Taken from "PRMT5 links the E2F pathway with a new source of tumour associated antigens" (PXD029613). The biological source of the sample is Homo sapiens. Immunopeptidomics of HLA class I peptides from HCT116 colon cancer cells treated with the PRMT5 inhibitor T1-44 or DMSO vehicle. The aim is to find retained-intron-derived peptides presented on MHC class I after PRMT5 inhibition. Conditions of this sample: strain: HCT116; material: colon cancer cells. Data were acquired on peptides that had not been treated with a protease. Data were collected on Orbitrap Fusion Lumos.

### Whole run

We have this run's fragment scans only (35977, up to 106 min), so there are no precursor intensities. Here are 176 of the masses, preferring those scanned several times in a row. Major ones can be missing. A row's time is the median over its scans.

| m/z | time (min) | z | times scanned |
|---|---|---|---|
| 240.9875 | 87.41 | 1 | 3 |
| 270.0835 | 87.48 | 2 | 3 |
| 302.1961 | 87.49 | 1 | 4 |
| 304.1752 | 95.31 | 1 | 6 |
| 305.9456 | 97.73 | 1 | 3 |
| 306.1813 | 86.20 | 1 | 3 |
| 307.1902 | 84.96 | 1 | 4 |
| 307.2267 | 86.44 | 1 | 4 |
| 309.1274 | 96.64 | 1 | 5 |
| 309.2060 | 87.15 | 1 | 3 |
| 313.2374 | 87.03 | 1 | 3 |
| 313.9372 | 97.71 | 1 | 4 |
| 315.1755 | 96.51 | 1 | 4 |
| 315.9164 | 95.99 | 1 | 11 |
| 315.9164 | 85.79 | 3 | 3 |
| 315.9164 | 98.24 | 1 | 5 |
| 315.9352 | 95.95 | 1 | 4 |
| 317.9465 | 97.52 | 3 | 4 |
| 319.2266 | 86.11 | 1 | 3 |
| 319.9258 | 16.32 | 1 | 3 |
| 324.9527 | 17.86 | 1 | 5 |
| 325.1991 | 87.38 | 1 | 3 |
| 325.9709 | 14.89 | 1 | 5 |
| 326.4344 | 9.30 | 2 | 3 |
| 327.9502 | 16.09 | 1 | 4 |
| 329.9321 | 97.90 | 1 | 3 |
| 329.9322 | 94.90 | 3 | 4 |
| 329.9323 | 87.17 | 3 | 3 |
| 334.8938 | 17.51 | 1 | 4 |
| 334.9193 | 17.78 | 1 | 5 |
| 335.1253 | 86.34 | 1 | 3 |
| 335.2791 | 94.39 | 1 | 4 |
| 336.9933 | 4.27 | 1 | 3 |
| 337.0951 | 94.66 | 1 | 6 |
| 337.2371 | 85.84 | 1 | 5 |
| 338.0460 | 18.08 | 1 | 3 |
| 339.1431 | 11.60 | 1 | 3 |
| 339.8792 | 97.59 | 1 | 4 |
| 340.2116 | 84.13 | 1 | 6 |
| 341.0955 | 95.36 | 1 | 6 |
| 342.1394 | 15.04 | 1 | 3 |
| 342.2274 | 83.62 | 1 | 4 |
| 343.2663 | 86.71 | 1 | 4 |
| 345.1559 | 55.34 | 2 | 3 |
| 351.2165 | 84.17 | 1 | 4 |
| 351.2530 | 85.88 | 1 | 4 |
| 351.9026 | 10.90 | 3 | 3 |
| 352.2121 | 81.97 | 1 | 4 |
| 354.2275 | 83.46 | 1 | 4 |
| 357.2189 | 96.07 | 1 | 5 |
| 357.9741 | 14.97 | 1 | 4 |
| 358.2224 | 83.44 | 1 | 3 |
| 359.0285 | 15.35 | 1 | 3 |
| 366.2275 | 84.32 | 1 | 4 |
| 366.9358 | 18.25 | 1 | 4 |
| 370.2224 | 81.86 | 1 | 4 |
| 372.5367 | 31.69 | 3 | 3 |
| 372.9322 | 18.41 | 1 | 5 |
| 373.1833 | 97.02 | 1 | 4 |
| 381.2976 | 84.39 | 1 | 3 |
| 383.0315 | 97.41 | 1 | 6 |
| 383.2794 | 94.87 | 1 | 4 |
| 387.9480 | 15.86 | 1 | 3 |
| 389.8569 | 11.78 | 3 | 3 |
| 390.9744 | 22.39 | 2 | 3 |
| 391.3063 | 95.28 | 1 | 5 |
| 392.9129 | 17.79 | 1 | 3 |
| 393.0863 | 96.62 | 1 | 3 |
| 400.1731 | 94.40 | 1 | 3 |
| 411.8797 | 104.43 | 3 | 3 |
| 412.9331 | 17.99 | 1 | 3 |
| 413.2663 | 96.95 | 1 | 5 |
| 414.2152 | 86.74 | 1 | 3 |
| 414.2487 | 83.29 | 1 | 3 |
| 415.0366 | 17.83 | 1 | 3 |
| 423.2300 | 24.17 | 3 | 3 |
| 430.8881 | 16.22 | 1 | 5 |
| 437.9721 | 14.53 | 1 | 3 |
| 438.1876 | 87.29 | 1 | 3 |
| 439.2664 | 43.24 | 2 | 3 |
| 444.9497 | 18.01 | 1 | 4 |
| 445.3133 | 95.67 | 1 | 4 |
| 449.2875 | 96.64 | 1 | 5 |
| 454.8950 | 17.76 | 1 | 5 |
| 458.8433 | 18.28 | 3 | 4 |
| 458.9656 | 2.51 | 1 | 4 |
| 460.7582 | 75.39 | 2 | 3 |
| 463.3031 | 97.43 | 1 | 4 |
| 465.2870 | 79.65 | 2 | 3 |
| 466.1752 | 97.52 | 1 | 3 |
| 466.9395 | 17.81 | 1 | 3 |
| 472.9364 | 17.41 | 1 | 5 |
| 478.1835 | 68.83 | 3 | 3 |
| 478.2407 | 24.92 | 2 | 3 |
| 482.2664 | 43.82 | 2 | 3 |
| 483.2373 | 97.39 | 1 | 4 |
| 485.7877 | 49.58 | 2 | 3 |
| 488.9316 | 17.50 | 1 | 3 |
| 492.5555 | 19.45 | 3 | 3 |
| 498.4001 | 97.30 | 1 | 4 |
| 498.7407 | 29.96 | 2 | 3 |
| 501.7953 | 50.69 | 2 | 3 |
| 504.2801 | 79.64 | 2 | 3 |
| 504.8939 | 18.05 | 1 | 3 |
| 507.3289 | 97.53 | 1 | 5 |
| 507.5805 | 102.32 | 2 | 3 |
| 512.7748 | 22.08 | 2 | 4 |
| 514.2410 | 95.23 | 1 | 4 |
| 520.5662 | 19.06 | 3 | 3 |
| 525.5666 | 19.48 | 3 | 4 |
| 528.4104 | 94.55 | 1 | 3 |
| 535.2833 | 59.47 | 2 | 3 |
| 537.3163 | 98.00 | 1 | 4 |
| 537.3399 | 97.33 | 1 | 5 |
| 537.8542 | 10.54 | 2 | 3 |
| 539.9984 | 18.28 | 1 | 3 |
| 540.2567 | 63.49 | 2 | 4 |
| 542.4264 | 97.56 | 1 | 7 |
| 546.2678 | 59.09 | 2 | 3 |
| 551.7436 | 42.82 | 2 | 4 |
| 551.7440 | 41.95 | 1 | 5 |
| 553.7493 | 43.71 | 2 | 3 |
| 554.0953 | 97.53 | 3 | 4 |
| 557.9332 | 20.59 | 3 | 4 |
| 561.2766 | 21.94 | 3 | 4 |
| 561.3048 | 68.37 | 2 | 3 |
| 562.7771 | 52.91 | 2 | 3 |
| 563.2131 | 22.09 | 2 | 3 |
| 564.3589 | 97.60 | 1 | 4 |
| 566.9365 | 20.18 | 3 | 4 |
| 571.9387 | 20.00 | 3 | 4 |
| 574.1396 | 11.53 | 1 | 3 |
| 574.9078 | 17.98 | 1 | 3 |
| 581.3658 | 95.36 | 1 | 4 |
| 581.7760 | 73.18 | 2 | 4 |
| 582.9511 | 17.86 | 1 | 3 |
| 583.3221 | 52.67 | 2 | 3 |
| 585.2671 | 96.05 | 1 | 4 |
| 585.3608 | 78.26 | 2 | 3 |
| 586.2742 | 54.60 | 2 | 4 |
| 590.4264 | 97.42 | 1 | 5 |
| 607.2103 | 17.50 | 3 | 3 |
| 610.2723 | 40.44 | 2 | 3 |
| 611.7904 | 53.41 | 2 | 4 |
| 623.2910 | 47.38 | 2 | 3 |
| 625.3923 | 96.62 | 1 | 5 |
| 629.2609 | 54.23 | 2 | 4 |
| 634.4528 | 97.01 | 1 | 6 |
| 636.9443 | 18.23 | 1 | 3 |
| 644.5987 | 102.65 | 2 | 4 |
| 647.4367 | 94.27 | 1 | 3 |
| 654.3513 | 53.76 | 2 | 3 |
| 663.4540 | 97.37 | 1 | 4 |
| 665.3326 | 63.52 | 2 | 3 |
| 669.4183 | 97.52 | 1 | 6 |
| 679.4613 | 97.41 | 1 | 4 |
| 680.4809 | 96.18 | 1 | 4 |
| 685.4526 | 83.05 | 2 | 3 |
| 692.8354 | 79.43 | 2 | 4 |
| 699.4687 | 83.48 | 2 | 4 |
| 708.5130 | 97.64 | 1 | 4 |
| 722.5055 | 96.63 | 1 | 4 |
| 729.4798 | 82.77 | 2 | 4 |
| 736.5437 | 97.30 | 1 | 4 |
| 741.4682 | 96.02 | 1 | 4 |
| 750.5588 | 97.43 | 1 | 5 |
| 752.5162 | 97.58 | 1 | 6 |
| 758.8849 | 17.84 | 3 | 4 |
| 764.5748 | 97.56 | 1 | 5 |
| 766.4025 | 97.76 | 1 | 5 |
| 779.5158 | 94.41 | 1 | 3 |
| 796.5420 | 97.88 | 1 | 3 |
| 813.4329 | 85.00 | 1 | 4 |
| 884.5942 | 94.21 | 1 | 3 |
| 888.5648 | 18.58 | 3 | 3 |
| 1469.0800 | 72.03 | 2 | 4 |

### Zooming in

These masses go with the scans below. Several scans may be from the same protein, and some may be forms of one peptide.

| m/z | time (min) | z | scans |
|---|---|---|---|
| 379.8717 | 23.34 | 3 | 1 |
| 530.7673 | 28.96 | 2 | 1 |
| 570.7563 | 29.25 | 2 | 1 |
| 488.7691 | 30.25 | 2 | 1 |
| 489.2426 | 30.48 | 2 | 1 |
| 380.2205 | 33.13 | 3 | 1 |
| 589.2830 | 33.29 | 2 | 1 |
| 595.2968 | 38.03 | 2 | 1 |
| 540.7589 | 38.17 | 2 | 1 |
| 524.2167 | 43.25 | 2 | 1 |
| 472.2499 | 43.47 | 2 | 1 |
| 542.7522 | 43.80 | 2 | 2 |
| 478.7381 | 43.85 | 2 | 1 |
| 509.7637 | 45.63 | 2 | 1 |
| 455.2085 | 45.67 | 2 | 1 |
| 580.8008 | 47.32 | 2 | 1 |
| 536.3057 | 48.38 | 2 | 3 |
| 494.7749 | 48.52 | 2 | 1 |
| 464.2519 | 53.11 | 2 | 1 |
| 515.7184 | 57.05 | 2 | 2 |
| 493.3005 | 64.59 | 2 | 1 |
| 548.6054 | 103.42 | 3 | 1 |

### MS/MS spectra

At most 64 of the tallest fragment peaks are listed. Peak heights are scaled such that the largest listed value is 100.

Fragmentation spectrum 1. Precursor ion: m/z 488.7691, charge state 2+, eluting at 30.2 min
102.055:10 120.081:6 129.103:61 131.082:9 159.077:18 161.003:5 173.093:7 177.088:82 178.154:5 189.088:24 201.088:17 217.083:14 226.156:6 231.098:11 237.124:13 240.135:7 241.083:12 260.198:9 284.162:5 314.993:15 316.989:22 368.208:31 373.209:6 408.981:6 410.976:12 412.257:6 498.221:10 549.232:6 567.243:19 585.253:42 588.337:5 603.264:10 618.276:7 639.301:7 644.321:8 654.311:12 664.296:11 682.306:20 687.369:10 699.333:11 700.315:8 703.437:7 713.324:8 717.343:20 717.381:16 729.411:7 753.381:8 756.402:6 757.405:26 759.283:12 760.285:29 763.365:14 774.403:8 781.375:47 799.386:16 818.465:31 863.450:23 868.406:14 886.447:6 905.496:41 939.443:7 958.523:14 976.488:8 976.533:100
Leading candidate: ASDDKTVKL (90%)
From: POC1 centriolar protein homolog A (POC1A, Q8NBT0)
Ion assignments:
102.055 10 ?
120.081 6 ?
129.103 61 ?
131.082 9 a2
159.077 18 b2
161.003 5 ?
173.093 7 ?
177.088 82 ?
178.154 5 ?
189.088 24 ?
201.088 17 ?
217.083 14 ?
226.156 6 ?
231.098 11 ?
237.124 13 ?
240.135 7 ?
241.083 12 ?
260.198 9 y2
284.162 5 ?
314.993 15 ?
316.989 22 ?
368.208 31 ?
373.209 6 ?
408.981 6 ?
410.976 12 ?
412.257 6 ?
498.221 10 ?
549.232 6 ?
567.243 19 ?
585.253 42 ?
588.337 5 ?
603.264 10 ?
618.276 7 b6
639.301 7 ?
644.321 8 ?
654.311 12 ?
664.296 11 ?
682.306 20 ?
687.369 10 ?
699.333 11 b7-H2O
700.315 8 b7-NH3
703.437 7 y6
713.324 8 ?
717.343 20 b7
717.381 16 ?
729.411 7 ?
753.381 8 ?
756.402 6 ?
757.405 26 ?
759.283 12 ?
760.285 29 ?
763.365 14 ?
774.403 8 ?
781.375 47 ?
799.386 16 ?
818.465 31 y7
863.450 23 ?
868.406 14 ?
886.447 6 ?
905.496 41 y8
939.443 7 ?
958.523 14 ?
976.488 8 ?
976.533 100 prec
Apparently also in the isolation window: EEEKSPVSA (2+, m/z 488.24): y2 177.09, y4 373.21, y6 588.34, b5 603.26, y7 717.38, b7 799.39

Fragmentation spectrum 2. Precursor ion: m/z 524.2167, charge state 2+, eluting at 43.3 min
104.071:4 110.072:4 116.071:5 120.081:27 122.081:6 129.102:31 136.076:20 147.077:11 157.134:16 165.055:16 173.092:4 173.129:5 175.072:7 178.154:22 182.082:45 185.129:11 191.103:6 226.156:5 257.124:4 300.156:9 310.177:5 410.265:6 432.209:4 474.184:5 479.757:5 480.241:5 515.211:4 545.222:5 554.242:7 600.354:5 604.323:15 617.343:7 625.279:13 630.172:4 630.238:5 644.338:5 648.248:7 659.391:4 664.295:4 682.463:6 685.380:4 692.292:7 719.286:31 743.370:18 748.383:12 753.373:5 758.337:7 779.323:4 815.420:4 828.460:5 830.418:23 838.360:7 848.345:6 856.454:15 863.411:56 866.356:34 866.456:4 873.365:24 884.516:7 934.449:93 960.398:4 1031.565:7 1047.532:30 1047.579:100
Leading candidate: SSDDKDAFY (99%)
From: Ornithine decarboxylase (ODC1, P11926)
Ion assignments:
104.071 4 ?
110.072 4 ?
116.071 5 ?
120.081 27 Imm-F
122.081 6 ?
129.102 31 ?
136.076 20 Imm-Y
147.077 11 a2
157.134 16 ?
165.055 16 ?
173.092 4 ?
173.129 5 ?
175.072 7 b2
178.154 22 ?
182.082 45 y1
185.129 11 ?
191.103 6 ?
226.156 5 ?
257.124 4 ?
300.156 9 ?
310.177 5 ?
410.265 6 ?
432.209 4 ?
474.184 5 int(DDKD)
479.757 5 ?
480.241 5 ?
515.211 4 y4
545.222 5 ?
554.242 7 ?
600.354 5 ?
604.323 15 ?
617.343 7 ?
625.279 13 ?
630.172 4 ?
630.238 5 b6-H2O
644.338 5 ?
648.248 7 b6
659.391 4 ?
664.295 4 ?
682.463 6 ?
685.380 4 ?
692.292 7 ?
719.286 31 b7
743.370 18 ?
748.383 12 ?
753.373 5 ?
758.337 7 y6
779.323 4 ?
815.420 4 ?
828.460 5 ?
830.418 23 ?
838.360 7 a8
848.345 6 b8-H2O
856.454 15 ?
863.411 56 ?
866.356 34 b8
866.456 4 ?
873.365 24 y7
884.516 7 ?
934.449 93 ?
960.398 4 y8
1031.565 7 ?
1047.532 30 ?
1047.579 100 ?
Apparently also in the isolation window: IADMGHLKY (2+, m/z 524.27): b2 185.13, b3 300.16, y2 310.18, y5 617.34, b6 625.28, y6 748.38, y7 863.41, b8 866.46, y8 934.45

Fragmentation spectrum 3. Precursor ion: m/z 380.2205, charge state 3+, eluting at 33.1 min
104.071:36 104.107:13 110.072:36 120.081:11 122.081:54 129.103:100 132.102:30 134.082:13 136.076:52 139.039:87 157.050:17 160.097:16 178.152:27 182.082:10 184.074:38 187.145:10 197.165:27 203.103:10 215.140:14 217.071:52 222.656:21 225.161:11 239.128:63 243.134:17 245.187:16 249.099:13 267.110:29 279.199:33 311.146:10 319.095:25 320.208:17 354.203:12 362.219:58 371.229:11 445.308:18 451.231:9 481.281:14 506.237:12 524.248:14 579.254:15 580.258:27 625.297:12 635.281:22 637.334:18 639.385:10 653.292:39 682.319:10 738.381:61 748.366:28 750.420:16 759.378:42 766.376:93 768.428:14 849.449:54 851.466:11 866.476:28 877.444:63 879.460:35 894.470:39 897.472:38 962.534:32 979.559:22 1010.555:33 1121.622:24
Leading candidate: KLEEKEHLL (98%)
From: E3 ubiquitin-protein ligase BRE1A (RNF20, Q5VTR2)
Ion assignments:
104.071 36 ?
104.107 13 ?
110.072 36 Imm-H
120.081 11 ?
122.081 54 ?
129.103 100 ?
132.102 30 y1
134.082 13 ?
136.076 52 ?
139.039 87 ?
157.050 17 ?
160.097 16 ?
178.152 27 ?
182.082 10 ?
184.074 38 ?
187.145 10 ?
197.165 27 ?
203.103 10 ?
215.140 14 ?
217.071 52 ?
222.656 21 ?
225.161 11 b2-NH3
239.128 63 ?
243.134 17 ?
245.187 16 y2
249.099 13 ?
267.110 29 ?
279.199 33 ?
311.146 10 ?
319.095 25 ?
320.208 17 ?
354.203 12 b3-NH3
362.219 58 ?
371.229 11 b3
445.308 18 ?
451.231 9 ?
481.281 14 ?
506.237 12 ?
524.248 14 ?
579.254 15 ?
580.258 27 ?
625.297 12 ?
635.281 22 ?
637.334 18 ?
639.385 10 y5
653.292 39 ?
682.319 10 ?
738.381 61 ?
748.366 28 ?
750.420 16 y6-H2O
759.378 42 ?
766.376 93 ?
768.428 14 y6
849.449 54 ?
851.466 11 ?
866.476 28 a7
877.444 63 b7-NH3
879.460 35 y7-H2O
894.470 39 b7
897.472 38 y7
962.534 32 ?
979.559 22 ?
1010.555 33 y8
1121.622 24 ?

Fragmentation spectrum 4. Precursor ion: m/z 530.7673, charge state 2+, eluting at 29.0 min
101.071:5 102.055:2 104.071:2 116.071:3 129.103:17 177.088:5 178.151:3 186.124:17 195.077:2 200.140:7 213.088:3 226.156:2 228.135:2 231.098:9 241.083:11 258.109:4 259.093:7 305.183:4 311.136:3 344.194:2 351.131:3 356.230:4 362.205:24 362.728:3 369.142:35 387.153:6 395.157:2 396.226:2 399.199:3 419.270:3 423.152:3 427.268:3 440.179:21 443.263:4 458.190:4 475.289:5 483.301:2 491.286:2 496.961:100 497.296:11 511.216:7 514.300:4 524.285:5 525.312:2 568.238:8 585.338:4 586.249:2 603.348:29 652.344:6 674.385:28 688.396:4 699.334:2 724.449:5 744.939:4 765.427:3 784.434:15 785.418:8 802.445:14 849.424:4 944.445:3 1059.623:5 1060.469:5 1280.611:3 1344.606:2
Leading candidate: EEQAAGIGKSA (99%)
From: Vacuolar protein-sorting-associated protein 36 (VPS36, Q86VN1)
Ion assignments:
101.071 5 Imm-Q
102.055 2 a1
104.071 2 ?
116.071 3 ?
129.103 17 ?
177.088 5 y2
178.151 3 ?
186.124 17 int(GK)
195.077 2 ?
200.140 7 ?
213.088 3 ?
226.156 2 ?
228.135 2 int(GIG)
231.098 9 a2
241.083 11 b2-H2O
258.109 4 int(EQ)
259.093 7 b2
305.183 4 y3
311.136 3 ?
344.194 2 y4-H2O
351.131 3 ?
356.230 4 int(GIGK)
362.205 24 y4
362.728 3 ?
369.142 35 b3-H2O
387.153 6 b3
395.157 2 ?
396.226 2 ?
399.199 3 ?
419.270 3 ?
423.152 3 ?
427.268 3 ?
440.179 21 b4-H2O
443.263 4 ?
458.190 4 b4
475.289 5 y5
483.301 2 ?
491.286 2 ?
496.961 100 ?
497.296 11 ?
511.216 7 b5-H2O
514.300 4 y6-H2O
524.285 5 ?
525.312 2 ?
568.238 8 b6-H2O
585.338 4 y7-H2O
586.249 2 b6
603.348 29 y7
652.344 6 ?
674.385 28 y8
688.396 4 ?
699.334 2 b7
724.449 5 ?
744.939 4 ?
765.427 3 ?
784.434 15 y9-H2O
785.418 8 y9-NH3
802.445 14 y9
849.424 4 ?
944.445 3 ?
1059.623 5 ?
1060.469 5 ?
1280.611 3 ?
1344.606 2 ?

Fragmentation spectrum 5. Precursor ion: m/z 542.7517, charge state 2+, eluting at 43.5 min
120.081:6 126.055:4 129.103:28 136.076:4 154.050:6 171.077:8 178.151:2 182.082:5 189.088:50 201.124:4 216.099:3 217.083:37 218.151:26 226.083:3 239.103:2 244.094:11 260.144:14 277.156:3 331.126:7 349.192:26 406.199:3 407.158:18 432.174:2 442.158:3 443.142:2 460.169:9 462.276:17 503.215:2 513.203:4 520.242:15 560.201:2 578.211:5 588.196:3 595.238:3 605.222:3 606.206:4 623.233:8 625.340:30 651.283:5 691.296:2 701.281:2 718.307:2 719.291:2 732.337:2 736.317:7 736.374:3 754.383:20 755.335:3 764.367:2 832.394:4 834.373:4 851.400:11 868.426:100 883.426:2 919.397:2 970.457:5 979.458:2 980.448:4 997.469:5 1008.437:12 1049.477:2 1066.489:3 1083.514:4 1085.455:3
Leading candidate: SENEYIMKA (99%)
From: Exportin-2 (CSE1L, P55060)
Ion assignments:
120.081 6 ?
126.055 4 ?
129.103 28 ?
136.076 4 Imm-Y
154.050 6 ?
171.077 8 ?
178.151 2 ?
182.082 5 ?
189.088 50 a2
201.124 4 y2-NH3
216.099 3 int(EN-CO)
217.083 37 b2
218.151 26 y2
226.083 3 int(EN-H2O)
239.103 2 ?
244.094 11 int(EN)
260.144 14 int(MK)
277.156 3 int(YI)
331.126 7 b3
349.192 26 y3
406.199 3 int(EYI)
407.158 18 int(NEY)
432.174 2 a4
442.158 3 b4-H2O
443.142 2 b4-NH3
460.169 9 b4
462.276 17 y4
503.215 2 ?
513.203 4 ?
520.242 15 int(NEYI)
560.201 2 ?
578.211 5 ?
588.196 3 ?
595.238 3 a5
605.222 3 b5-H2O
606.206 4 b5-NH3
623.233 8 b5
625.340 30 y5
651.283 5 ?
691.296 2 ?
701.281 2 ?
718.307 2 b6-H2O
719.291 2 b6-NH3
732.337 2 ?
736.317 7 b6
736.374 3 y6-H2O
754.383 20 y6
755.335 3 ?
764.367 2 ?
832.394 4 ?
834.373 4 ?
851.400 11 y7-NH3
868.426 100 y7
883.426 2 ?
919.397 2 ?
970.457 5 ?
979.458 2 y8-H2O
980.448 4 y8-NH3
997.469 5 y8
1008.437 12 ?
1049.477 2 ?
1066.489 3 ?
1083.514 4 ?
1085.455 3 ?

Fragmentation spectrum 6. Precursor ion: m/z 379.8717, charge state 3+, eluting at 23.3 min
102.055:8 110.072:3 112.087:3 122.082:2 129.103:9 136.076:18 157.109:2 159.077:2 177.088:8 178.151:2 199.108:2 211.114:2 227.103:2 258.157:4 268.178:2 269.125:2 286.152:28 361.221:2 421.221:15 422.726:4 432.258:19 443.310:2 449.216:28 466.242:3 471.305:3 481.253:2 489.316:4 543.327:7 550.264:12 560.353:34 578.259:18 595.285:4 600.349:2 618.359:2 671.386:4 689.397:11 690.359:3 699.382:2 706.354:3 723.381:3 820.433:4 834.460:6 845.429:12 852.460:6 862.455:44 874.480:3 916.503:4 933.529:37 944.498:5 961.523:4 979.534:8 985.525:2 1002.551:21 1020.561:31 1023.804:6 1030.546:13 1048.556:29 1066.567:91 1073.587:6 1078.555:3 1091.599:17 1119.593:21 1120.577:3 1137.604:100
Leading candidate: REYEKRVSA (99%)
From: Ubiquitin-conjugating enzyme E2 B (UBE2B, P63146) (or a close relative)
Ion assignments:
102.055 8 Imm-E
110.072 3 ?
112.087 3 Imm-R-NH3
122.082 2 ?
129.103 9 ?
136.076 18 Imm-Y
157.109 2 ?
159.077 2 y2-H2O
177.088 8 y2
178.151 2 ?
199.108 2 ?
211.114 2 ?
227.103 2 ?
258.157 4 a2
268.178 2 ?
269.125 2 b2-NH3
286.152 28 b2
361.221 2 ?
421.221 15 a3
422.726 4 b6-H2O++
432.258 19 y4
443.310 2 ?
449.216 28 b3
466.242 3 ?
471.305 3 int(KRVS)
481.253 2 ?
489.316 4 ?
543.327 7 y5-NH3
550.264 12 a4
560.353 34 y5
578.259 18 b4
595.285 4 ?
600.349 2 ?
618.359 2 ?
671.386 4 y6-H2O
689.397 11 y6
690.359 3 ?
699.382 2 ?
706.354 3 b5
723.381 3 ?
820.433 4 ?
834.460 6 a6
845.429 12 b6-NH3
852.460 6 y7
862.455 44 b6
874.480 3 ?
916.503 4 ?
933.529 37 a7
944.498 5 b7-NH3
961.523 4 b7
979.534 8 ?
985.525 2 ?
1002.551 21 ?
1020.561 31 a8
1023.804 6 ?
1030.546 13 b8-H2O
1048.556 29 b8
1066.567 91 ?
1073.587 6 ?
1078.555 3 ?
1091.599 17 ?
1119.593 21 ?
1120.577 3 ?
1137.604 100 prec

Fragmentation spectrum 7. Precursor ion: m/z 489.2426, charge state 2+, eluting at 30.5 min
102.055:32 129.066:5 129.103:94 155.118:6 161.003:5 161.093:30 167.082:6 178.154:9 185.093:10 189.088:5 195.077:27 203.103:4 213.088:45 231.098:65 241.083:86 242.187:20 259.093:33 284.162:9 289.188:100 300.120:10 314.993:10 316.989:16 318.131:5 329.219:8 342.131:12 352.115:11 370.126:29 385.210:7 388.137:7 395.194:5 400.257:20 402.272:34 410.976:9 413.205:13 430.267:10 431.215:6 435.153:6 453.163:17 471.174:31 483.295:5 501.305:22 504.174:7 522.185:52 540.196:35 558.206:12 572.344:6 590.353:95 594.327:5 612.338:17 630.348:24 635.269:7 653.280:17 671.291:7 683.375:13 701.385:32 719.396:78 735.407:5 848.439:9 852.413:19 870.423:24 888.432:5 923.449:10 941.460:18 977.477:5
Leading candidate: EEETSIKAA (99%)
From: WD repeat-containing protein 46 (WDR46, O15213)
Ion assignments:
102.055 32 a1
129.066 5 ?
129.103 94 ?
155.118 6 ?
161.003 5 ?
161.093 30 y2
167.082 6 ?
178.154 9 ?
185.093 10 ?
189.088 5 int(TS)
195.077 27 ?
203.103 4 ?
213.088 45 ?
231.098 65 a2
241.083 86 b2-H2O
242.187 20 int(IK)
259.093 33 b2
284.162 9 ?
289.188 100 y3
300.120 10 int(ETS-H2O)
314.993 10 ?
316.989 16 ?
318.131 5 int(ETS)
329.219 8 int(SIK)
342.131 12 ?
352.115 11 ?
370.126 29 b3-H2O
385.210 7 ?
388.137 7 b3
395.194 5 ?
400.257 20 int(SIKA)
402.272 34 y4
410.976 9 ?
413.205 13 ?
430.267 10 int(TSIK)
431.215 6 int(ETSI)
435.153 6 ?
453.163 17 ?
471.174 31 b4-H2O
483.295 5 ?
501.305 22 ?
504.174 7 ?
522.185 52 ?
540.196 35 ?
558.206 12 b5-H2O
572.344 6 y6-H2O
590.353 95 y6
594.327 5 ?
612.338 17 ?
630.348 24 ?
635.269 7 ?
653.280 17 ?
671.291 7 b6-H2O
683.375 13 ?
701.385 32 y7-H2O
719.396 78 y7
735.407 5 ?
848.439 9 y8
852.413 19 ?
870.423 24 b8-H2O
888.432 5 b8
923.449 10 ?
941.460 18 ?
977.477 5 prec

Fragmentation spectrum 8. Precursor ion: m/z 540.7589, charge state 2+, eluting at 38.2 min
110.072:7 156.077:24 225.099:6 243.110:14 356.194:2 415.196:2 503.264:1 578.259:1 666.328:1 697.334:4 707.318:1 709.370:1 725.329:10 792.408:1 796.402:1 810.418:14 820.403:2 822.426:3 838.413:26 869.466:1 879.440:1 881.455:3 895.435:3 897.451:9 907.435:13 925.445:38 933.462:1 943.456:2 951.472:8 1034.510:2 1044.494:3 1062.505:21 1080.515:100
Leading candidate: EERYFISH (99%)
From: Ribonucleoside-diphosphate reductase subunit M2 (RRM2, P31350)
Ion assignments:
110.072 7 Imm-H
156.077 24 y1
225.099 6 y2-H2O
243.110 14 y2
356.194 2 y3
415.196 2 b3
503.264 1 y4
578.259 1 b4
666.328 1 y5
697.334 4 a5
707.318 1 b5-H2O
709.370 1 ?
725.329 10 b5
792.408 1 ?
796.402 1 ?
810.418 14 a6
820.403 2 b6-H2O
822.426 3 y6
838.413 26 b6
869.466 1 ?
879.440 1 ?
881.455 3 ?
895.435 3 ?
897.451 9 a7
907.435 13 b7-H2O
925.445 38 b7
933.462 1 y7-H2O
943.456 2 ?
951.472 8 y7
1034.510 2 ?
1044.494 3 ?
1062.505 21 ?
1080.515 100 prec

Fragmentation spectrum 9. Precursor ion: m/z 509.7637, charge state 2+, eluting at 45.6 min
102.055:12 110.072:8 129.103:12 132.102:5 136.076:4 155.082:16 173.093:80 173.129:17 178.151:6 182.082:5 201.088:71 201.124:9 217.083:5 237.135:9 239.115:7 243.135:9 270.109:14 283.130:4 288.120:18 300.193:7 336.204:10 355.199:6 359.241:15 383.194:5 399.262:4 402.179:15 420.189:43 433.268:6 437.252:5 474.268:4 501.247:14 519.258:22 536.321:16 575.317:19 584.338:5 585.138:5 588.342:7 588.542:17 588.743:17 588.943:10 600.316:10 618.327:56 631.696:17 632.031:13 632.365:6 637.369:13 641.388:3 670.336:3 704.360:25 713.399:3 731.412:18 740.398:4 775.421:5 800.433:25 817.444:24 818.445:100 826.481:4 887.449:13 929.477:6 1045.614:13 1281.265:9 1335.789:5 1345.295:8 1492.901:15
Leading candidate: AESIVVHTY (99%)
From: Exportin-2 (CSE1L, P55060)
Ion assignments:
102.055 12 Imm-E
110.072 8 Imm-H
129.103 12 ?
132.102 5 ?
136.076 4 Imm-Y
155.082 16 ?
173.093 80 a2
173.129 17 int(SI-CO)
178.151 6 ?
182.082 5 y1
201.088 71 b2
201.124 9 int(SI)
217.083 5 int(ES)
237.135 9 int(VH)
239.115 7 int(HT)
243.135 9 ?
270.109 14 b3-H2O
283.130 4 y2
288.120 18 b3
300.193 7 int(SIV)
336.204 10 int(VVH)
355.199 6 ?
359.241 15 ?
383.194 5 b4-H2O
399.262 4 int(SIVV)
402.179 15 y3-H2O
420.189 43 y3
433.268 6 ?
437.252 5 int(VVHT)
474.268 4 ?
501.247 14 prec-NH3++
519.258 22 y4
536.321 16 ?
575.317 19 ?
584.338 5 ?
585.138 5 ?
588.342 7 ?
588.542 17 ?
588.743 17 ?
588.943 10 ?
600.316 10 y5-H2O
618.327 56 y5
631.696 17 ?
632.031 13 ?
632.365 6 ?
637.369 13 ?
641.388 3 ?
670.336 3 ?
704.360 25 ?
713.399 3 y6-H2O
731.412 18 y6
740.398 4 ?
775.421 5 ?
800.433 25 y7-H2O
817.444 24 ?
818.445 100 y7
826.481 4 ?
887.449 13 ?
929.477 6 y8-H2O
1045.614 13 ?
1281.265 9 ?
1335.789 5 ?
1345.295 8 ?
1492.901 15 ?
Apparently also in the isolation window: AELETDIRA (2+, m/z 509.26): y3 359.24, y4 474.27, y5 575.32, y6 704.36, y7 817.44

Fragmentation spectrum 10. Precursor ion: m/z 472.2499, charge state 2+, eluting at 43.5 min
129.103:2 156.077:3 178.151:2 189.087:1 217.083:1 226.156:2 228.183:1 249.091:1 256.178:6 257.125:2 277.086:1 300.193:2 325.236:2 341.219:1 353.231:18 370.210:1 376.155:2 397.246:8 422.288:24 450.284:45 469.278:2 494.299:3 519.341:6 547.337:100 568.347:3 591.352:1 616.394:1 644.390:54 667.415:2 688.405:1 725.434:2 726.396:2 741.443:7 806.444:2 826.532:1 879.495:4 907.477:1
Leading candidate: M[+15.9949]EVVVITH (90%)
From: Transformation/transcription domain-associated protein (TRRAP, Q9Y4A5)
Ion assignments:
129.103 2 ?
156.077 3 y1
178.151 2 ?
189.087 1 ?
217.083 1 ?
226.156 2 ?
228.183 1 ?
249.091 1 a2
256.178 6 ?
257.125 2 y2
277.086 1 b2
300.193 2 ?
325.236 2 ?
341.219 1 ?
353.231 18 ?
370.210 1 y3
376.155 2 b3
397.246 8 ?
422.288 24 ?
450.284 45 ?
469.278 2 y4
494.299 3 ?
519.341 6 ?
547.337 100 ?
568.347 3 y5
591.352 1 ?
616.394 1 ?
644.390 54 ?
667.415 2 y6
688.405 1 ?
725.434 2 ?
726.396 2 ?
741.443 7 ?
806.444 2 ?
826.532 1 ?
879.495 4 ?
907.477 1 ?
Apparently also in the isolation window: RVPPPPPIA (2+, m/z 472.29): b2 256.18, y3 300.19, b3 353.23, y4 397.25, b4 450.28, y5 494.30, b5 547.34, y6 591.35, b6 644.39, y7 688.41, b7 741.44

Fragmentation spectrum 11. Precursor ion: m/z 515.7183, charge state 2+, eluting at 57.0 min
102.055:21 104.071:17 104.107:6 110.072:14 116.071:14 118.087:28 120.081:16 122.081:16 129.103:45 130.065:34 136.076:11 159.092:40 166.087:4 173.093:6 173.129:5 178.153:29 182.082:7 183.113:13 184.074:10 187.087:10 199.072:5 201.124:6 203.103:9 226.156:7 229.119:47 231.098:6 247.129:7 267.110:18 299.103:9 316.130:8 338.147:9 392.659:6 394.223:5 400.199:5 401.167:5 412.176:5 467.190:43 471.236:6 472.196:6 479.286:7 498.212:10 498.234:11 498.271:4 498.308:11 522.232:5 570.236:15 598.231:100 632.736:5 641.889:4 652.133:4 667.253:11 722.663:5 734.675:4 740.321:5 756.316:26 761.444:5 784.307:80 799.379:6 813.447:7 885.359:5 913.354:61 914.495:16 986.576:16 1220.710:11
Leading candidate: HEAEMWEV (99%)
From: Nucleoporin Nup43 (NUP43, Q8NFH3)
Ion assignments:
102.055 21 Imm-E
104.071 17 ?
104.107 6 ?
110.072 14 Imm-H
116.071 14 ?
118.087 28 y1
120.081 16 ?
122.081 16 ?
129.103 45 ?
130.065 34 ?
136.076 11 ?
159.092 40 Imm-W
166.087 4 ?
173.093 6 ?
173.129 5 ?
178.153 29 ?
182.082 7 ?
183.113 13 ?
184.074 10 ?
187.087 10 ?
199.072 5 ?
201.124 6 ?
203.103 9 ?
226.156 7 ?
229.119 47 y2-H2O
231.098 6 ?
247.129 7 y2
267.110 18 b2
299.103 9 ?
316.130 8 int(WE)
338.147 9 b3
392.659 6 b6++
394.223 5 ?
400.199 5 ?
401.167 5 ?
412.176 5 ?
467.190 43 b4
471.236 6 ?
472.196 6 ?
479.286 7 ?
498.212 10 ?
498.234 11 ?
498.271 4 ?
498.308 11 ?
522.232 5 ?
570.236 15 a5
598.231 100 b5
632.736 5 ?
641.889 4 ?
652.133 4 ?
667.253 11 ?
722.663 5 ?
734.675 4 ?
740.321 5 ?
756.316 26 a6
761.444 5 ?
784.307 80 b6
799.379 6 ?
813.447 7 ?
885.359 5 a7
913.354 61 b7
914.495 16 ?
986.576 16 ?
1220.710 11 ?

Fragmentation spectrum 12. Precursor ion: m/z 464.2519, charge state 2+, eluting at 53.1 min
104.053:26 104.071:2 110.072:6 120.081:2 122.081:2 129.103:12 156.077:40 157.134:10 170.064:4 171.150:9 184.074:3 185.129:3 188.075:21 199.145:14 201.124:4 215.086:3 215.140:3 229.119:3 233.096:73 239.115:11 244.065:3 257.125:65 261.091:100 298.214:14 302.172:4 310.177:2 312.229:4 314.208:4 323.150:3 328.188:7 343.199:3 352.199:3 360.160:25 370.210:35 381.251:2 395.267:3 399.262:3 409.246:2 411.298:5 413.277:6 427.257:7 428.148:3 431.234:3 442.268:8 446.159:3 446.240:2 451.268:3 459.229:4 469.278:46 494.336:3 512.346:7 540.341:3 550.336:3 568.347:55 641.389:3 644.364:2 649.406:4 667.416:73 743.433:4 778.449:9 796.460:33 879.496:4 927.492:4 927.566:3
Compared with scan 10, the neutral mass is about 16.00 Da lighter. Recurring here: scan 10's y1, y2, y3, y4, y5 and y6. Shifted by that mass: scan 10's b2 to 261.09, b3 to 360.16.
Leading candidate: MEVVVITH (99%)
From: Transformation/transcription domain-associated protein (TRRAP, Q9Y4A5)
Ion assignments:
104.053 26 Imm-M
104.071 2 ?
110.072 6 Imm-H
120.081 2 ?
122.081 2 ?
129.103 12 ?
156.077 40 y1
157.134 10 ?
170.064 4 ?
171.150 9 int(VV-CO)
184.074 3 ?
185.129 3 ?
188.075 21 ?
199.145 14 int(VV)
201.124 4 int(EV-CO)
215.086 3 ?
215.140 3 int(IT)
229.119 3 int(EV)
233.096 73 a2
239.115 11 y2-H2O
244.065 3 ?
257.125 65 y2
261.091 100 b2
298.214 14 int(VVV)
302.172 4 ?
310.177 2 int(EVV-H2O)
312.229 4 int(VVI)
314.208 4 int(VIT)
323.150 3 ?
328.188 7 int(EVV)
343.199 3 ?
352.199 3 y3-H2O
360.160 25 b3
370.210 35 y3
381.251 2 ?
395.267 3 ?
399.262 3 ?
409.246 2 ?
411.298 5 int(VVVI)
413.277 6 int(VVIT)
427.257 7 int(EVVV)
428.148 3 ?
431.234 3 a4
442.268 8 ?
446.159 3 ?
446.240 2 ?
451.268 3 y4-H2O
459.229 4 b4
469.278 46 y4
494.336 3 ?
512.346 7 ?
540.341 3 ?
550.336 3 y5-H2O
568.347 55 y5
641.389 3 ?
644.364 2 ?
649.406 4 y6-H2O
667.416 73 y6
743.433 4 ?
778.449 9 y7-H2O
796.460 33 y7
879.496 4 ?
927.492 4 ?
927.566 3 ?

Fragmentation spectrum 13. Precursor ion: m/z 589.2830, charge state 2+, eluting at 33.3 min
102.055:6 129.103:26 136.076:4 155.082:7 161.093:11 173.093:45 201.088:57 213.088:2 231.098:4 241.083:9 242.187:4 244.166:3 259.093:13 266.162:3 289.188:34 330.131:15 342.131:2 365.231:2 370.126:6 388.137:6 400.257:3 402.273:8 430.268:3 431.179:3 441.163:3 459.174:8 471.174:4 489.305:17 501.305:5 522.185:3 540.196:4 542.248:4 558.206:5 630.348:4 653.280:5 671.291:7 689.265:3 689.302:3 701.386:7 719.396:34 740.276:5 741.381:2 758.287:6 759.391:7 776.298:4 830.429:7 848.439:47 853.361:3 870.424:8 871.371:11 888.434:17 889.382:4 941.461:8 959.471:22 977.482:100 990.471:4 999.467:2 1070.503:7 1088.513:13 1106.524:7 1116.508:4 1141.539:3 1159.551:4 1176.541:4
Against scan 7, this peptide measures about 200.08 Da heavier. The peaks in common include scan 7's y2, y3, y4, y7 and y8. Moved by the same mass: that scan's b2 to 459.17 (b4 here), b8 to 1088.51 (b10 here).
Leading candidate: AEEEETSIKAA (99%)
From: WD repeat-containing protein 46 (WDR46, O15213)
Ion assignments:
102.055 6 Imm-E
129.103 26 ?
136.076 4 ?
155.082 7 ?
161.093 11 y2
173.093 45 a2
201.088 57 b2
213.088 2 int(ET-H2O)
231.098 4 int(ET)
241.083 9 int(EE-H2O)
242.187 4 int(IK)
244.166 3 ?
259.093 13 int(EE)
266.162 3 ?
289.188 34 y3
330.131 15 b3
342.131 2 ?
365.231 2 ?
370.126 6 int(EEE-H2O)
388.137 6 int(EEE)
400.257 3 int(SIKA)
402.273 8 y4
430.268 3 int(TSIK)
431.179 3 a4
441.163 3 b4-H2O
459.174 8 b4
471.174 4 ?
489.305 17 y5
501.305 5 ?
522.185 3 ?
540.196 4 ?
542.248 4 ?
558.206 5 ?
630.348 4 ?
653.280 5 ?
671.291 7 ?
689.265 3 b6
689.302 3 ?
701.386 7 y7-H2O
719.396 34 y7
740.276 5 ?
741.381 2 ?
758.287 6 b7-H2O
759.391 7 ?
776.298 4 b7
830.429 7 y8-H2O
848.439 47 y8
853.361 3 ?
870.424 8 ?
871.371 11 b8-H2O
888.434 17 ?
889.382 4 b8
941.461 8 ?
959.471 22 y9-H2O
977.482 100 y9
990.471 4 ?
999.467 2 b9-H2O
1070.503 7 b10-H2O
1088.513 13 b10
1106.524 7 y10
1116.508 4 ?
1141.539 3 ?
1159.551 4 ?
1176.541 4 ?

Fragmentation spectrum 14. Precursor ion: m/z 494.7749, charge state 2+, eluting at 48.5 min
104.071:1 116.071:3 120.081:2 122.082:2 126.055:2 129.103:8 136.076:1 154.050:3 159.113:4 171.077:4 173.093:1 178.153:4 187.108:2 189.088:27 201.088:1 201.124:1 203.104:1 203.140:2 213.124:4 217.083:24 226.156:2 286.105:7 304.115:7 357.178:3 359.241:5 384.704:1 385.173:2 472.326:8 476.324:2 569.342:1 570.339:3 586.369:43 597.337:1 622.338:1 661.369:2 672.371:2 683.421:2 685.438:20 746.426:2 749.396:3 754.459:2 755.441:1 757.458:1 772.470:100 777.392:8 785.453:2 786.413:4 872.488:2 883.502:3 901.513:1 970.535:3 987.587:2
Leading candidate: SESVNLRIA (99%)
From: Interferon-related developmental regulator 2 (IFRD2, Q12894)
Ion assignments:
104.071 1 ?
116.071 3 ?
120.081 2 ?
122.082 2 ?
126.055 2 ?
129.103 8 ?
136.076 1 ?
154.050 3 ?
159.113 4 int(SV-CO)
171.077 4 ?
173.093 1 ?
178.153 4 ?
187.108 2 int(SV)
189.088 27 a2
201.088 1 ?
201.124 1 ?
203.104 1 ?
203.140 2 y2
213.124 4 ?
217.083 24 b2
226.156 2 ?
286.105 7 b3-H2O
304.115 7 b3
357.178 3 ?
359.241 5 y3
384.704 1 b7-H2O++
385.173 2 b4-H2O
472.326 8 y4
476.324 2 ?
569.342 1 y5-NH3
570.339 3 ?
586.369 43 y5
597.337 1 ?
622.338 1 ?
661.369 2 ?
672.371 2 ?
683.421 2 ?
685.438 20 y6
746.426 2 ?
749.396 3 ?
754.459 2 y7-H2O
755.441 1 y7-NH3
757.458 1 ?
772.470 100 y7
777.392 8 ?
785.453 2 ?
786.413 4 b7
872.488 2 ?
883.502 3 y8-H2O
901.513 1 y8
970.535 3 ?
987.587 2 ?

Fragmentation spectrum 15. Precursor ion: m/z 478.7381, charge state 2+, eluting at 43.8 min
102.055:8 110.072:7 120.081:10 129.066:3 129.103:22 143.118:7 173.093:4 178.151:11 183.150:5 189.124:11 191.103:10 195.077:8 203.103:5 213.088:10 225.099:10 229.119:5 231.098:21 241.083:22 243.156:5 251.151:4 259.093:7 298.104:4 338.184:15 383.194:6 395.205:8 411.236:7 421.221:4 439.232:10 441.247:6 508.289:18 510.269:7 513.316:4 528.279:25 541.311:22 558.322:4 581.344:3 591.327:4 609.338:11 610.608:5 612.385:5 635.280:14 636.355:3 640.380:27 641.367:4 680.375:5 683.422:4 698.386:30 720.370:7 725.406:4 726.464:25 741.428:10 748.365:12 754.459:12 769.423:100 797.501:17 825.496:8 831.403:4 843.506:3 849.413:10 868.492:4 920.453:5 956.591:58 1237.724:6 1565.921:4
Leading candidate: EEGLSHLTA (99%)
From: Methylosome subunit pICln (CLNS1A, P54105)
Ion assignments:
102.055 8 a1
110.072 7 Imm-H
120.081 10 ?
129.066 3 ?
129.103 22 ?
143.118 7 ?
173.093 4 y2-H2O
178.151 11 ?
183.150 5 ?
189.124 11 ?
191.103 10 y2
195.077 8 ?
203.103 5 ?
213.088 10 ?
225.099 10 ?
229.119 5 ?
231.098 21 a2
241.083 22 b2-H2O
243.156 5 ?
251.151 4 ?
259.093 7 b2
298.104 4 b3-H2O
338.184 15 int(LSH)
383.194 6 ?
395.205 8 int(GLSH)
411.236 7 ?
421.221 4 ?
439.232 10 int(SHLT)
441.247 6 y4
508.289 18 ?
510.269 7 y5-H2O
513.316 4 ?
528.279 25 y5
541.311 22 ?
558.322 4 ?
581.344 3 ?
591.327 4 ?
609.338 11 ?
610.608 5 ?
612.385 5 ?
635.280 14 b6-H2O
636.355 3 ?
640.380 27 ?
641.367 4 y6
680.375 5 y7-H2O
683.422 4 ?
698.386 30 y7
720.370 7 ?
725.406 4 ?
726.464 25 ?
741.428 10 ?
748.365 12 b7-H2O
754.459 12 ?
769.423 100 ?
797.501 17 ?
825.496 8 ?
831.403 4 ?
843.506 3 ?
849.413 10 b8-H2O
868.492 4 ?
920.453 5 ?
956.591 58 ?
1237.724 6 ?
1565.921 4 ?

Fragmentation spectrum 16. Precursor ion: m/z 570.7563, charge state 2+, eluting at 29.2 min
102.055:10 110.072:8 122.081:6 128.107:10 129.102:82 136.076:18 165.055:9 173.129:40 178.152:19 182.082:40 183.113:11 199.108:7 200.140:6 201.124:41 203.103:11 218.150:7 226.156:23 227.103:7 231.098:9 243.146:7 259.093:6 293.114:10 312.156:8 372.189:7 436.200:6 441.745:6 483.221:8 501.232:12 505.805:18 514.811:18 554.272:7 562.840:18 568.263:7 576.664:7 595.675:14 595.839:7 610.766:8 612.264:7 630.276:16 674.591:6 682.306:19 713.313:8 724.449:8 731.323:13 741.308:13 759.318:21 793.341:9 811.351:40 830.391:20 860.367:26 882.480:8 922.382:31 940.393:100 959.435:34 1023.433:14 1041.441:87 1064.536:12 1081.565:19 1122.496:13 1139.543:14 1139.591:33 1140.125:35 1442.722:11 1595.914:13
Leading candidate: VTEENKEEY (99%)
From: E3 ubiquitin-protein ligase Itchy homolog (ITCH, Q96J02) (or a close relative)
Ion assignments:
102.055 10 Imm-E
110.072 8 ?
122.081 6 ?
128.107 10 ?
129.102 82 ?
136.076 18 Imm-Y
165.055 9 ?
173.129 40 a2
178.152 19 ?
182.082 40 y1
183.113 11 b2-H2O
199.108 7 ?
200.140 6 ?
201.124 41 b2
203.103 11 int(TE-CO)
218.150 7 ?
226.156 23 ?
227.103 7 ?
231.098 9 int(TE)
243.146 7 int(NK)
259.093 6 int(EE)
293.114 10 y2-H2O
312.156 8 b3-H2O
372.189 7 int(ENK)
436.200 6 ?
441.745 6 ?
483.221 8 ?
501.232 12 int(EENK)
505.805 18 ?
514.811 18 ?
554.272 7 ?
562.840 18 ?
568.263 7 y4
576.664 7 ?
595.675 14 ?
595.839 7 ?
610.766 8 ?
612.264 7 ?
630.276 16 ?
674.591 6 ?
682.306 19 y5
713.313 8 ?
724.449 8 ?
731.323 13 ?
741.308 13 ?
759.318 21 ?
793.341 9 y6-H2O
811.351 40 y6
830.391 20 b7
860.367 26 ?
882.480 8 ?
922.382 31 y7-H2O
940.393 100 y7
959.435 34 b8
1023.433 14 y8-H2O
1041.441 87 y8
1064.536 12 ?
1081.565 19 ?
1122.496 13 ?
1139.543 14 ?
1139.591 33 ?
1140.125 35 ?
1442.722 11 ?
1595.914 13 ?

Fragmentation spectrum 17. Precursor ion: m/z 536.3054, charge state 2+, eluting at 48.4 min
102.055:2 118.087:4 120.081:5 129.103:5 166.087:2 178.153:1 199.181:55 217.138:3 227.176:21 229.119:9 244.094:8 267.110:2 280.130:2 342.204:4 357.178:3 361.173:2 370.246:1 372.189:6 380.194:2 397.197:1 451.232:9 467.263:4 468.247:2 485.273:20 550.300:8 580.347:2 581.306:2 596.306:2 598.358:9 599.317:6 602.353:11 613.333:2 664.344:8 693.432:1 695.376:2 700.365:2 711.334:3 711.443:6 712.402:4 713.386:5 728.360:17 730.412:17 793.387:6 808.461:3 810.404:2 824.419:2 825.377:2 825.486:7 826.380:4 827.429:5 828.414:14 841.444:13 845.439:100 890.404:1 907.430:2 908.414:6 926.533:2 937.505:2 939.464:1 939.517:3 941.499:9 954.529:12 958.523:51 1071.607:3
Leading candidate: ILDQKINEV (99%)
From: Ornithine decarboxylase (ODC1, P11926)
Ion assignments:
102.055 2 Imm-E
118.087 4 y1
120.081 5 ?
129.103 5 ?
166.087 2 ?
178.153 1 ?
199.181 55 a2
217.138 3 ?
227.176 21 b2
229.119 9 y2-H2O
244.094 8 int(DQ)
267.110 2 ?
280.130 2 ?
342.204 4 b3
357.178 3 int(LDQ)
361.173 2 y3
370.246 1 int(QKI)
372.189 6 int(DQK)
380.194 2 ?
397.197 1 ?
451.232 9 ?
467.263 4 ?
468.247 2 ?
485.273 20 int(LDQK)
550.300 8 ?
580.347 2 b5-H2O
581.306 2 ?
596.306 2 ?
598.358 9 b5
599.317 6 ?
602.353 11 y5
613.333 2 ?
664.344 8 ?
693.432 1 b6-H2O
695.376 2 ?
700.365 2 ?
711.334 3 ?
711.443 6 b6
712.402 4 y6-H2O
713.386 5 y6-NH3
728.360 17 ?
730.412 17 y6
793.387 6 ?
808.461 3 b7-NH3
810.404 2 ?
824.419 2 ?
825.377 2 ?
825.486 7 b7
826.380 4 ?
827.429 5 y7-H2O
828.414 14 y7-NH3
841.444 13 ?
845.439 100 y7
890.404 1 ?
907.430 2 ?
908.414 6 ?
926.533 2 a8
937.505 2 b8-NH3
939.464 1 ?
939.517 3 ?
941.499 9 y8-NH3
954.529 12 b8
958.523 51 y8
1071.607 3 prec
Apparently also in the isolation window: HEIAVNENF (2+, m/z 536.76): y1 166.09, b2 267.11, y2 280.13, b3 380.19, b4 451.23, b5 550.30, b6 664.34, b7 793.39, b8 907.43

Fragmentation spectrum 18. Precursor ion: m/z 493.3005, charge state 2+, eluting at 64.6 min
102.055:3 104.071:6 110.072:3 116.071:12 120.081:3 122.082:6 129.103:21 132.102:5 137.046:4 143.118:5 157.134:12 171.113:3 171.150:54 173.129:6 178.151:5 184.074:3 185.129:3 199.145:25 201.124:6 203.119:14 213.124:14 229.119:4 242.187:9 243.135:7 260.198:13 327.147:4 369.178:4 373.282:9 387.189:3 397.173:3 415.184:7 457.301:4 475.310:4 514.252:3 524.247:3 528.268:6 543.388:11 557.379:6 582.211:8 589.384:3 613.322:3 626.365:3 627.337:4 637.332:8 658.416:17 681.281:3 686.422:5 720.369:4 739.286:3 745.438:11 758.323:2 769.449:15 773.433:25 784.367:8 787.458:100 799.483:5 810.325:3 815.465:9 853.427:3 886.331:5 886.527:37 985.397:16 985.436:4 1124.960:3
Leading candidate: VVEDGILKL (99%)
From: Catenin alpha-1 (CTNNA1, P35221)
Ion assignments:
102.055 3 Imm-E
104.071 6 ?
110.072 3 ?
116.071 12 ?
120.081 3 ?
122.082 6 ?
129.103 21 ?
132.102 5 y1
137.046 4 ?
143.118 5 int(GI-CO)
157.134 12 ?
171.113 3 int(GI)
171.150 54 a2
173.129 6 ?
178.151 5 ?
184.074 3 ?
185.129 3 ?
199.145 25 b2
201.124 6 int(VE-CO)
203.119 14 ?
213.124 14 ?
229.119 4 int(VE)
242.187 9 y2-H2O
243.135 7 ?
260.198 13 y2
327.147 4 ?
369.178 4 ?
373.282 9 y3
387.189 3 ?
397.173 3 ?
415.184 7 int(EDGI)
457.301 4 ?
475.310 4 ?
514.252 3 ?
524.247 3 ?
528.268 6 ?
543.388 11 y5
557.379 6 ?
582.211 8 ?
589.384 3 ?
613.322 3 b6
626.365 3 ?
627.337 4 ?
637.332 8 ?
658.416 17 y6
681.281 3 ?
686.422 5 ?
720.369 4 ?
739.286 3 ?
745.438 11 ?
758.323 2 ?
769.449 15 y7-H2O
773.433 25 ?
784.367 8 ?
787.458 100 y7
799.483 5 ?
810.325 3 ?
815.465 9 ?
853.427 3 ?
886.331 5 ?
886.527 37 y8
985.397 16 ?
985.436 4 ?
1124.960 3 ?

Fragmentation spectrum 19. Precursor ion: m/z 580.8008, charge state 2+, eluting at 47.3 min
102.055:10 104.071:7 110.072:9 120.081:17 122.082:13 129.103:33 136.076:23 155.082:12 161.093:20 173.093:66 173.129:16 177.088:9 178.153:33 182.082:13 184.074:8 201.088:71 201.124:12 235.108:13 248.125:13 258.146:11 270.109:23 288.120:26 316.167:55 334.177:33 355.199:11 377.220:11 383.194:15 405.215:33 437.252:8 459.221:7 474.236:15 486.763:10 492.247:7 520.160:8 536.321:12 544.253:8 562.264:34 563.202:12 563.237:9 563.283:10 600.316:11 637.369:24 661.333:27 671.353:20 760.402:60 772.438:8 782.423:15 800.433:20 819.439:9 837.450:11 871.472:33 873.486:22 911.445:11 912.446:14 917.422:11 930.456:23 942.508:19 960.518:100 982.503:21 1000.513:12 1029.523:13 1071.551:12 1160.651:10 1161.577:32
Compared with scan 9, the neutral mass is about 142.07 Da heavier. The peaks in common include scan 9's b2 and b3. Moved by the same mass: that scan's y3 to 562.26 (y5 here), y4 to 661.33 (y6 here), y5 to 760.40 (y7 here), y6 to 873.49 (y8 here), y7 to 960.52 (y9 here).
Leading candidate: AESIVVHTYAA (99%)
From: Exportin-2 (CSE1L, P55060)
Ion assignments:
102.055 10 Imm-E
104.071 7 ?
110.072 9 Imm-H
120.081 17 ?
122.082 13 ?
129.103 33 ?
136.076 23 Imm-Y
155.082 12 ?
161.093 20 y2
173.093 66 a2
173.129 16 int(SI-CO)
177.088 9 ?
178.153 33 ?
182.082 13 ?
184.074 8 ?
201.088 71 b2
201.124 12 int(SI)
235.108 13 int(YA)
248.125 13 ?
258.146 11 ?
270.109 23 b3-H2O
288.120 26 b3
316.167 55 ?
334.177 33 ?
355.199 11 ?
377.220 11 ?
383.194 15 b4-H2O
405.215 33 ?
437.252 8 int(VVHT)
459.221 7 ?
474.236 15 ?
486.763 10 ?
492.247 7 ?
520.160 8 ?
536.321 12 ?
544.253 8 y5-H2O
562.264 34 y5
563.202 12 ?
563.237 9 ?
563.283 10 ?
600.316 11 ?
637.369 24 ?
661.333 27 y6
671.353 20 ?
760.402 60 y7
772.438 8 ?
782.423 15 ?
800.433 20 ?
819.439 9 b8-H2O
837.450 11 b8
871.472 33 ?
873.486 22 y8
911.445 11 ?
912.446 14 ?
917.422 11 ?
930.456 23 ?
942.508 19 y9-H2O
960.518 100 y9
982.503 21 b9-H2O
1000.513 12 b9
1029.523 13 ?
1071.551 12 b10
1160.651 10 ?
1161.577 32 ?

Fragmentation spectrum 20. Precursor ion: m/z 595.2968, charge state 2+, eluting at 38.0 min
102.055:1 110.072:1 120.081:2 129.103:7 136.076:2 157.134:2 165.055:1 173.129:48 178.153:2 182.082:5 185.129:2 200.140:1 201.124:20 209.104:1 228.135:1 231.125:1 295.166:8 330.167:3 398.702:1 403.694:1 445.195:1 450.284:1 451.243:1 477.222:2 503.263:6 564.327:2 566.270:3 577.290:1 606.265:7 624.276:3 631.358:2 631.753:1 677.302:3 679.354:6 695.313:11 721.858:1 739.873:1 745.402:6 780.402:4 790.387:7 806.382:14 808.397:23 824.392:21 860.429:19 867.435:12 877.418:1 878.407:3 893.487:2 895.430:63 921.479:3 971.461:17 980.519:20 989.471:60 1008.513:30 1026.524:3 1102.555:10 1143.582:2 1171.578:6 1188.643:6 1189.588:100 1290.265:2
Leading candidate: SLEDNKHALY (99%)
From: Transformation/transcription domain-associated protein (TRRAP, Q9Y4A5)
Ion assignments:
102.055 1 Imm-E
110.072 1 Imm-H
120.081 2 ?
129.103 7 ?
136.076 2 Imm-Y
157.134 2 int(AL-CO)
165.055 1 ?
173.129 48 a2
178.153 2 ?
182.082 5 y1
185.129 2 int(AL)
200.140 1 ?
201.124 20 b2
209.104 1 int(HA)
228.135 1 ?
231.125 1 ?
295.166 8 y2
330.167 3 b3
398.702 1 ?
403.694 1 b7-H2O++
445.195 1 b4
450.284 1 int(KHAL)
451.243 1 int(NKHA)
477.222 2 ?
503.263 6 y4
564.327 2 ?
566.270 3 ?
577.290 1 ?
606.265 7 ?
624.276 3 ?
631.358 2 y5
631.753 1 ?
677.302 3 ?
679.354 6 ?
695.313 11 ?
721.858 1 ?
739.873 1 ?
745.402 6 y6
780.402 4 ?
790.387 7 ?
806.382 14 b7-H2O
808.397 23 ?
824.392 21 b7
860.429 19 y7
867.435 12 a8
877.418 1 b8-H2O
878.407 3 b8-NH3
893.487 2 ?
895.430 63 b8
921.479 3 ?
971.461 17 y8-H2O
980.519 20 a9
989.471 60 y8
1008.513 30 b9
1026.524 3 ?
1102.555 10 y9
1143.582 2 ?
1171.578 6 ?
1188.643 6 ?
1189.588 100 prec
1290.265 2 ?

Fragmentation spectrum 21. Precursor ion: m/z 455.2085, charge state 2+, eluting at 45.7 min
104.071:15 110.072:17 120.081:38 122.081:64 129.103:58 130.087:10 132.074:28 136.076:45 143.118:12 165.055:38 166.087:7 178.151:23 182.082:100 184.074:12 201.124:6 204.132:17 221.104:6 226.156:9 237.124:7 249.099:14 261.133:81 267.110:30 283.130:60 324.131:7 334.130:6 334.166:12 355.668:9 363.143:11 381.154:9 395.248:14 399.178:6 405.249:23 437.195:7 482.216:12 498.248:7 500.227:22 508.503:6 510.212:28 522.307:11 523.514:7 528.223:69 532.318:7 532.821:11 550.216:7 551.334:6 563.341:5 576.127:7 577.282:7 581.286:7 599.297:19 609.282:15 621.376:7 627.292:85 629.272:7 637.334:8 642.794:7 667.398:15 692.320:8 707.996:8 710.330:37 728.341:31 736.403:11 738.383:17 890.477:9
Leading candidate: EHGGFVTY (95%)
From: POC1 centriolar protein homolog A (POC1A, Q8NBT0)
Ion assignments:
104.071 15 ?
110.072 17 Imm-H
120.081 38 Imm-F
122.081 64 ?
129.103 58 ?
130.087 10 ?
132.074 28 ?
136.076 45 Imm-Y
143.118 12 ?
165.055 38 ?
166.087 7 ?
178.151 23 ?
182.082 100 y1
184.074 12 ?
201.124 6 int(VT)
204.132 17 ?
221.104 6 ?
226.156 9 ?
237.124 7 ?
249.099 14 b2-H2O
261.133 81 ?
267.110 30 b2
283.130 60 y2
324.131 7 b3
334.130 6 ?
334.166 12 ?
355.668 9 b7-H2O++
363.143 11 b4-H2O
381.154 9 b4
395.248 14 ?
399.178 6 int(HGGF)
405.249 23 ?
437.195 7 ?
482.216 12 ?
498.248 7 ?
500.227 22 a5
508.503 6 ?
510.212 28 b5-H2O
522.307 11 ?
523.514 7 ?
528.223 69 b5
532.318 7 ?
532.821 11 ?
550.216 7 ?
551.334 6 ?
563.341 5 ?
576.127 7 ?
577.282 7 ?
581.286 7 ?
599.297 19 a6
609.282 15 b6-H2O
621.376 7 ?
627.292 85 b6
629.272 7 ?
637.334 8 ?
642.794 7 ?
667.398 15 ?
692.320 8 ?
707.996 8 ?
710.330 37 b7-H2O
728.341 31 b7
736.403 11 ?
738.383 17 ?
890.477 9 ?

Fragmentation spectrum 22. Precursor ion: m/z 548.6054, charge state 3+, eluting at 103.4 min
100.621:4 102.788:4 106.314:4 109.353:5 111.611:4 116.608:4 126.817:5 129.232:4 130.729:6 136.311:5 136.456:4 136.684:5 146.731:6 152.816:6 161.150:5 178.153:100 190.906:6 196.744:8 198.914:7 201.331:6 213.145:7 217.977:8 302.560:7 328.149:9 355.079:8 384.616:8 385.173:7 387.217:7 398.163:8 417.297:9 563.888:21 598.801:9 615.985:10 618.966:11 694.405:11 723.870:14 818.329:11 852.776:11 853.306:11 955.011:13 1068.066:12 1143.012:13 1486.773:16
Leading candidate: no confident match

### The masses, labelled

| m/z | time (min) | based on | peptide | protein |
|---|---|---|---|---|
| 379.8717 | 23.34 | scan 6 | REYEKRVSA | UBE2B (or a close relative) |
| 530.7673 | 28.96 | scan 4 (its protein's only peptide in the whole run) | EEQAAGIGKSA | VPS36 (rests on one peptide) |
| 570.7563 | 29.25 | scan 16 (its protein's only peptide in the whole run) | VTEENKEEY | ITCH (or a close relative) (rests on one peptide) |
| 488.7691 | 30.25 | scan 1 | ASDDKTVKL | POC1A |
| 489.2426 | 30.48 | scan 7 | EEETSIKAA | WDR46 |
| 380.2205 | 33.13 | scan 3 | KLEEKEHLL | RNF20 |
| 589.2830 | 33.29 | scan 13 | AEEEETSIKAA | WDR46 |
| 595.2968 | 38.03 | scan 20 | SLEDNKHALY | TRRAP |
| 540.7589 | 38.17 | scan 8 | EERYFISH | RRM2 |
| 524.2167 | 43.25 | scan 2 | SSDDKDAFY | ODC1 |
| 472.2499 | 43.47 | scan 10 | M[+15.9949]EVVVITH | TRRAP |
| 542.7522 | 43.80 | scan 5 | SENEYIMKA | CSE1L |
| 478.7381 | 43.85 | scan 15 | EEGLSHLTA | CLNS1A |
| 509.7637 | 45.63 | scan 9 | AESIVVHTY | CSE1L |
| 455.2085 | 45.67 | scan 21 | EHGGFVTY | POC1A |
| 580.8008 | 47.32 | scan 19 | AESIVVHTYAA | CSE1L |
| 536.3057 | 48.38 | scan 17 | ILDQKINEV | ODC1 |
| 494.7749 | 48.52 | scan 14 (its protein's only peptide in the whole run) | SESVNLRIA | IFRD2 (rests on one peptide) |
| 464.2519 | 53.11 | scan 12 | MEVVVITH | TRRAP |
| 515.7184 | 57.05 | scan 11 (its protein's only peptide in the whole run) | HEAEMWEV | NUP43 (rests on one peptide) |
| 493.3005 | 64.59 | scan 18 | VVEDGILKL | CTNNA1 |
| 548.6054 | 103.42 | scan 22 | no label | - |

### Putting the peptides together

- Scans 1 and 21: 2 peptides of POC1 centriolar protein homolog A (POC1A, Q8NBT0). These scans cover residues 163-171 and 185-192 of its 407 residues.
- Scans 2 and 17: 2 peptides of Ornithine decarboxylase (ODC1, P11926). These scans cover residues 23-31 and 33-41 of its 461 residues.
- Scans 5, 9 and 19: 3 peptides of Exportin-2 (CSE1L, P55060). These scans cover residues 513-523 and 567-575 of its 971 residues.
- Scans 7 and 13: 2 peptides of WD repeat-containing protein 46 (WDR46, O15213). These scans cover residues 137-147 of its 610 residues.
- Scans 10, 12 and 20: 2 peptides of Transformation/transcription domain-associated protein (TRRAP, Q9Y4A5). These scans cover residues 976-985 and 1475-1482 of its 3859 residues.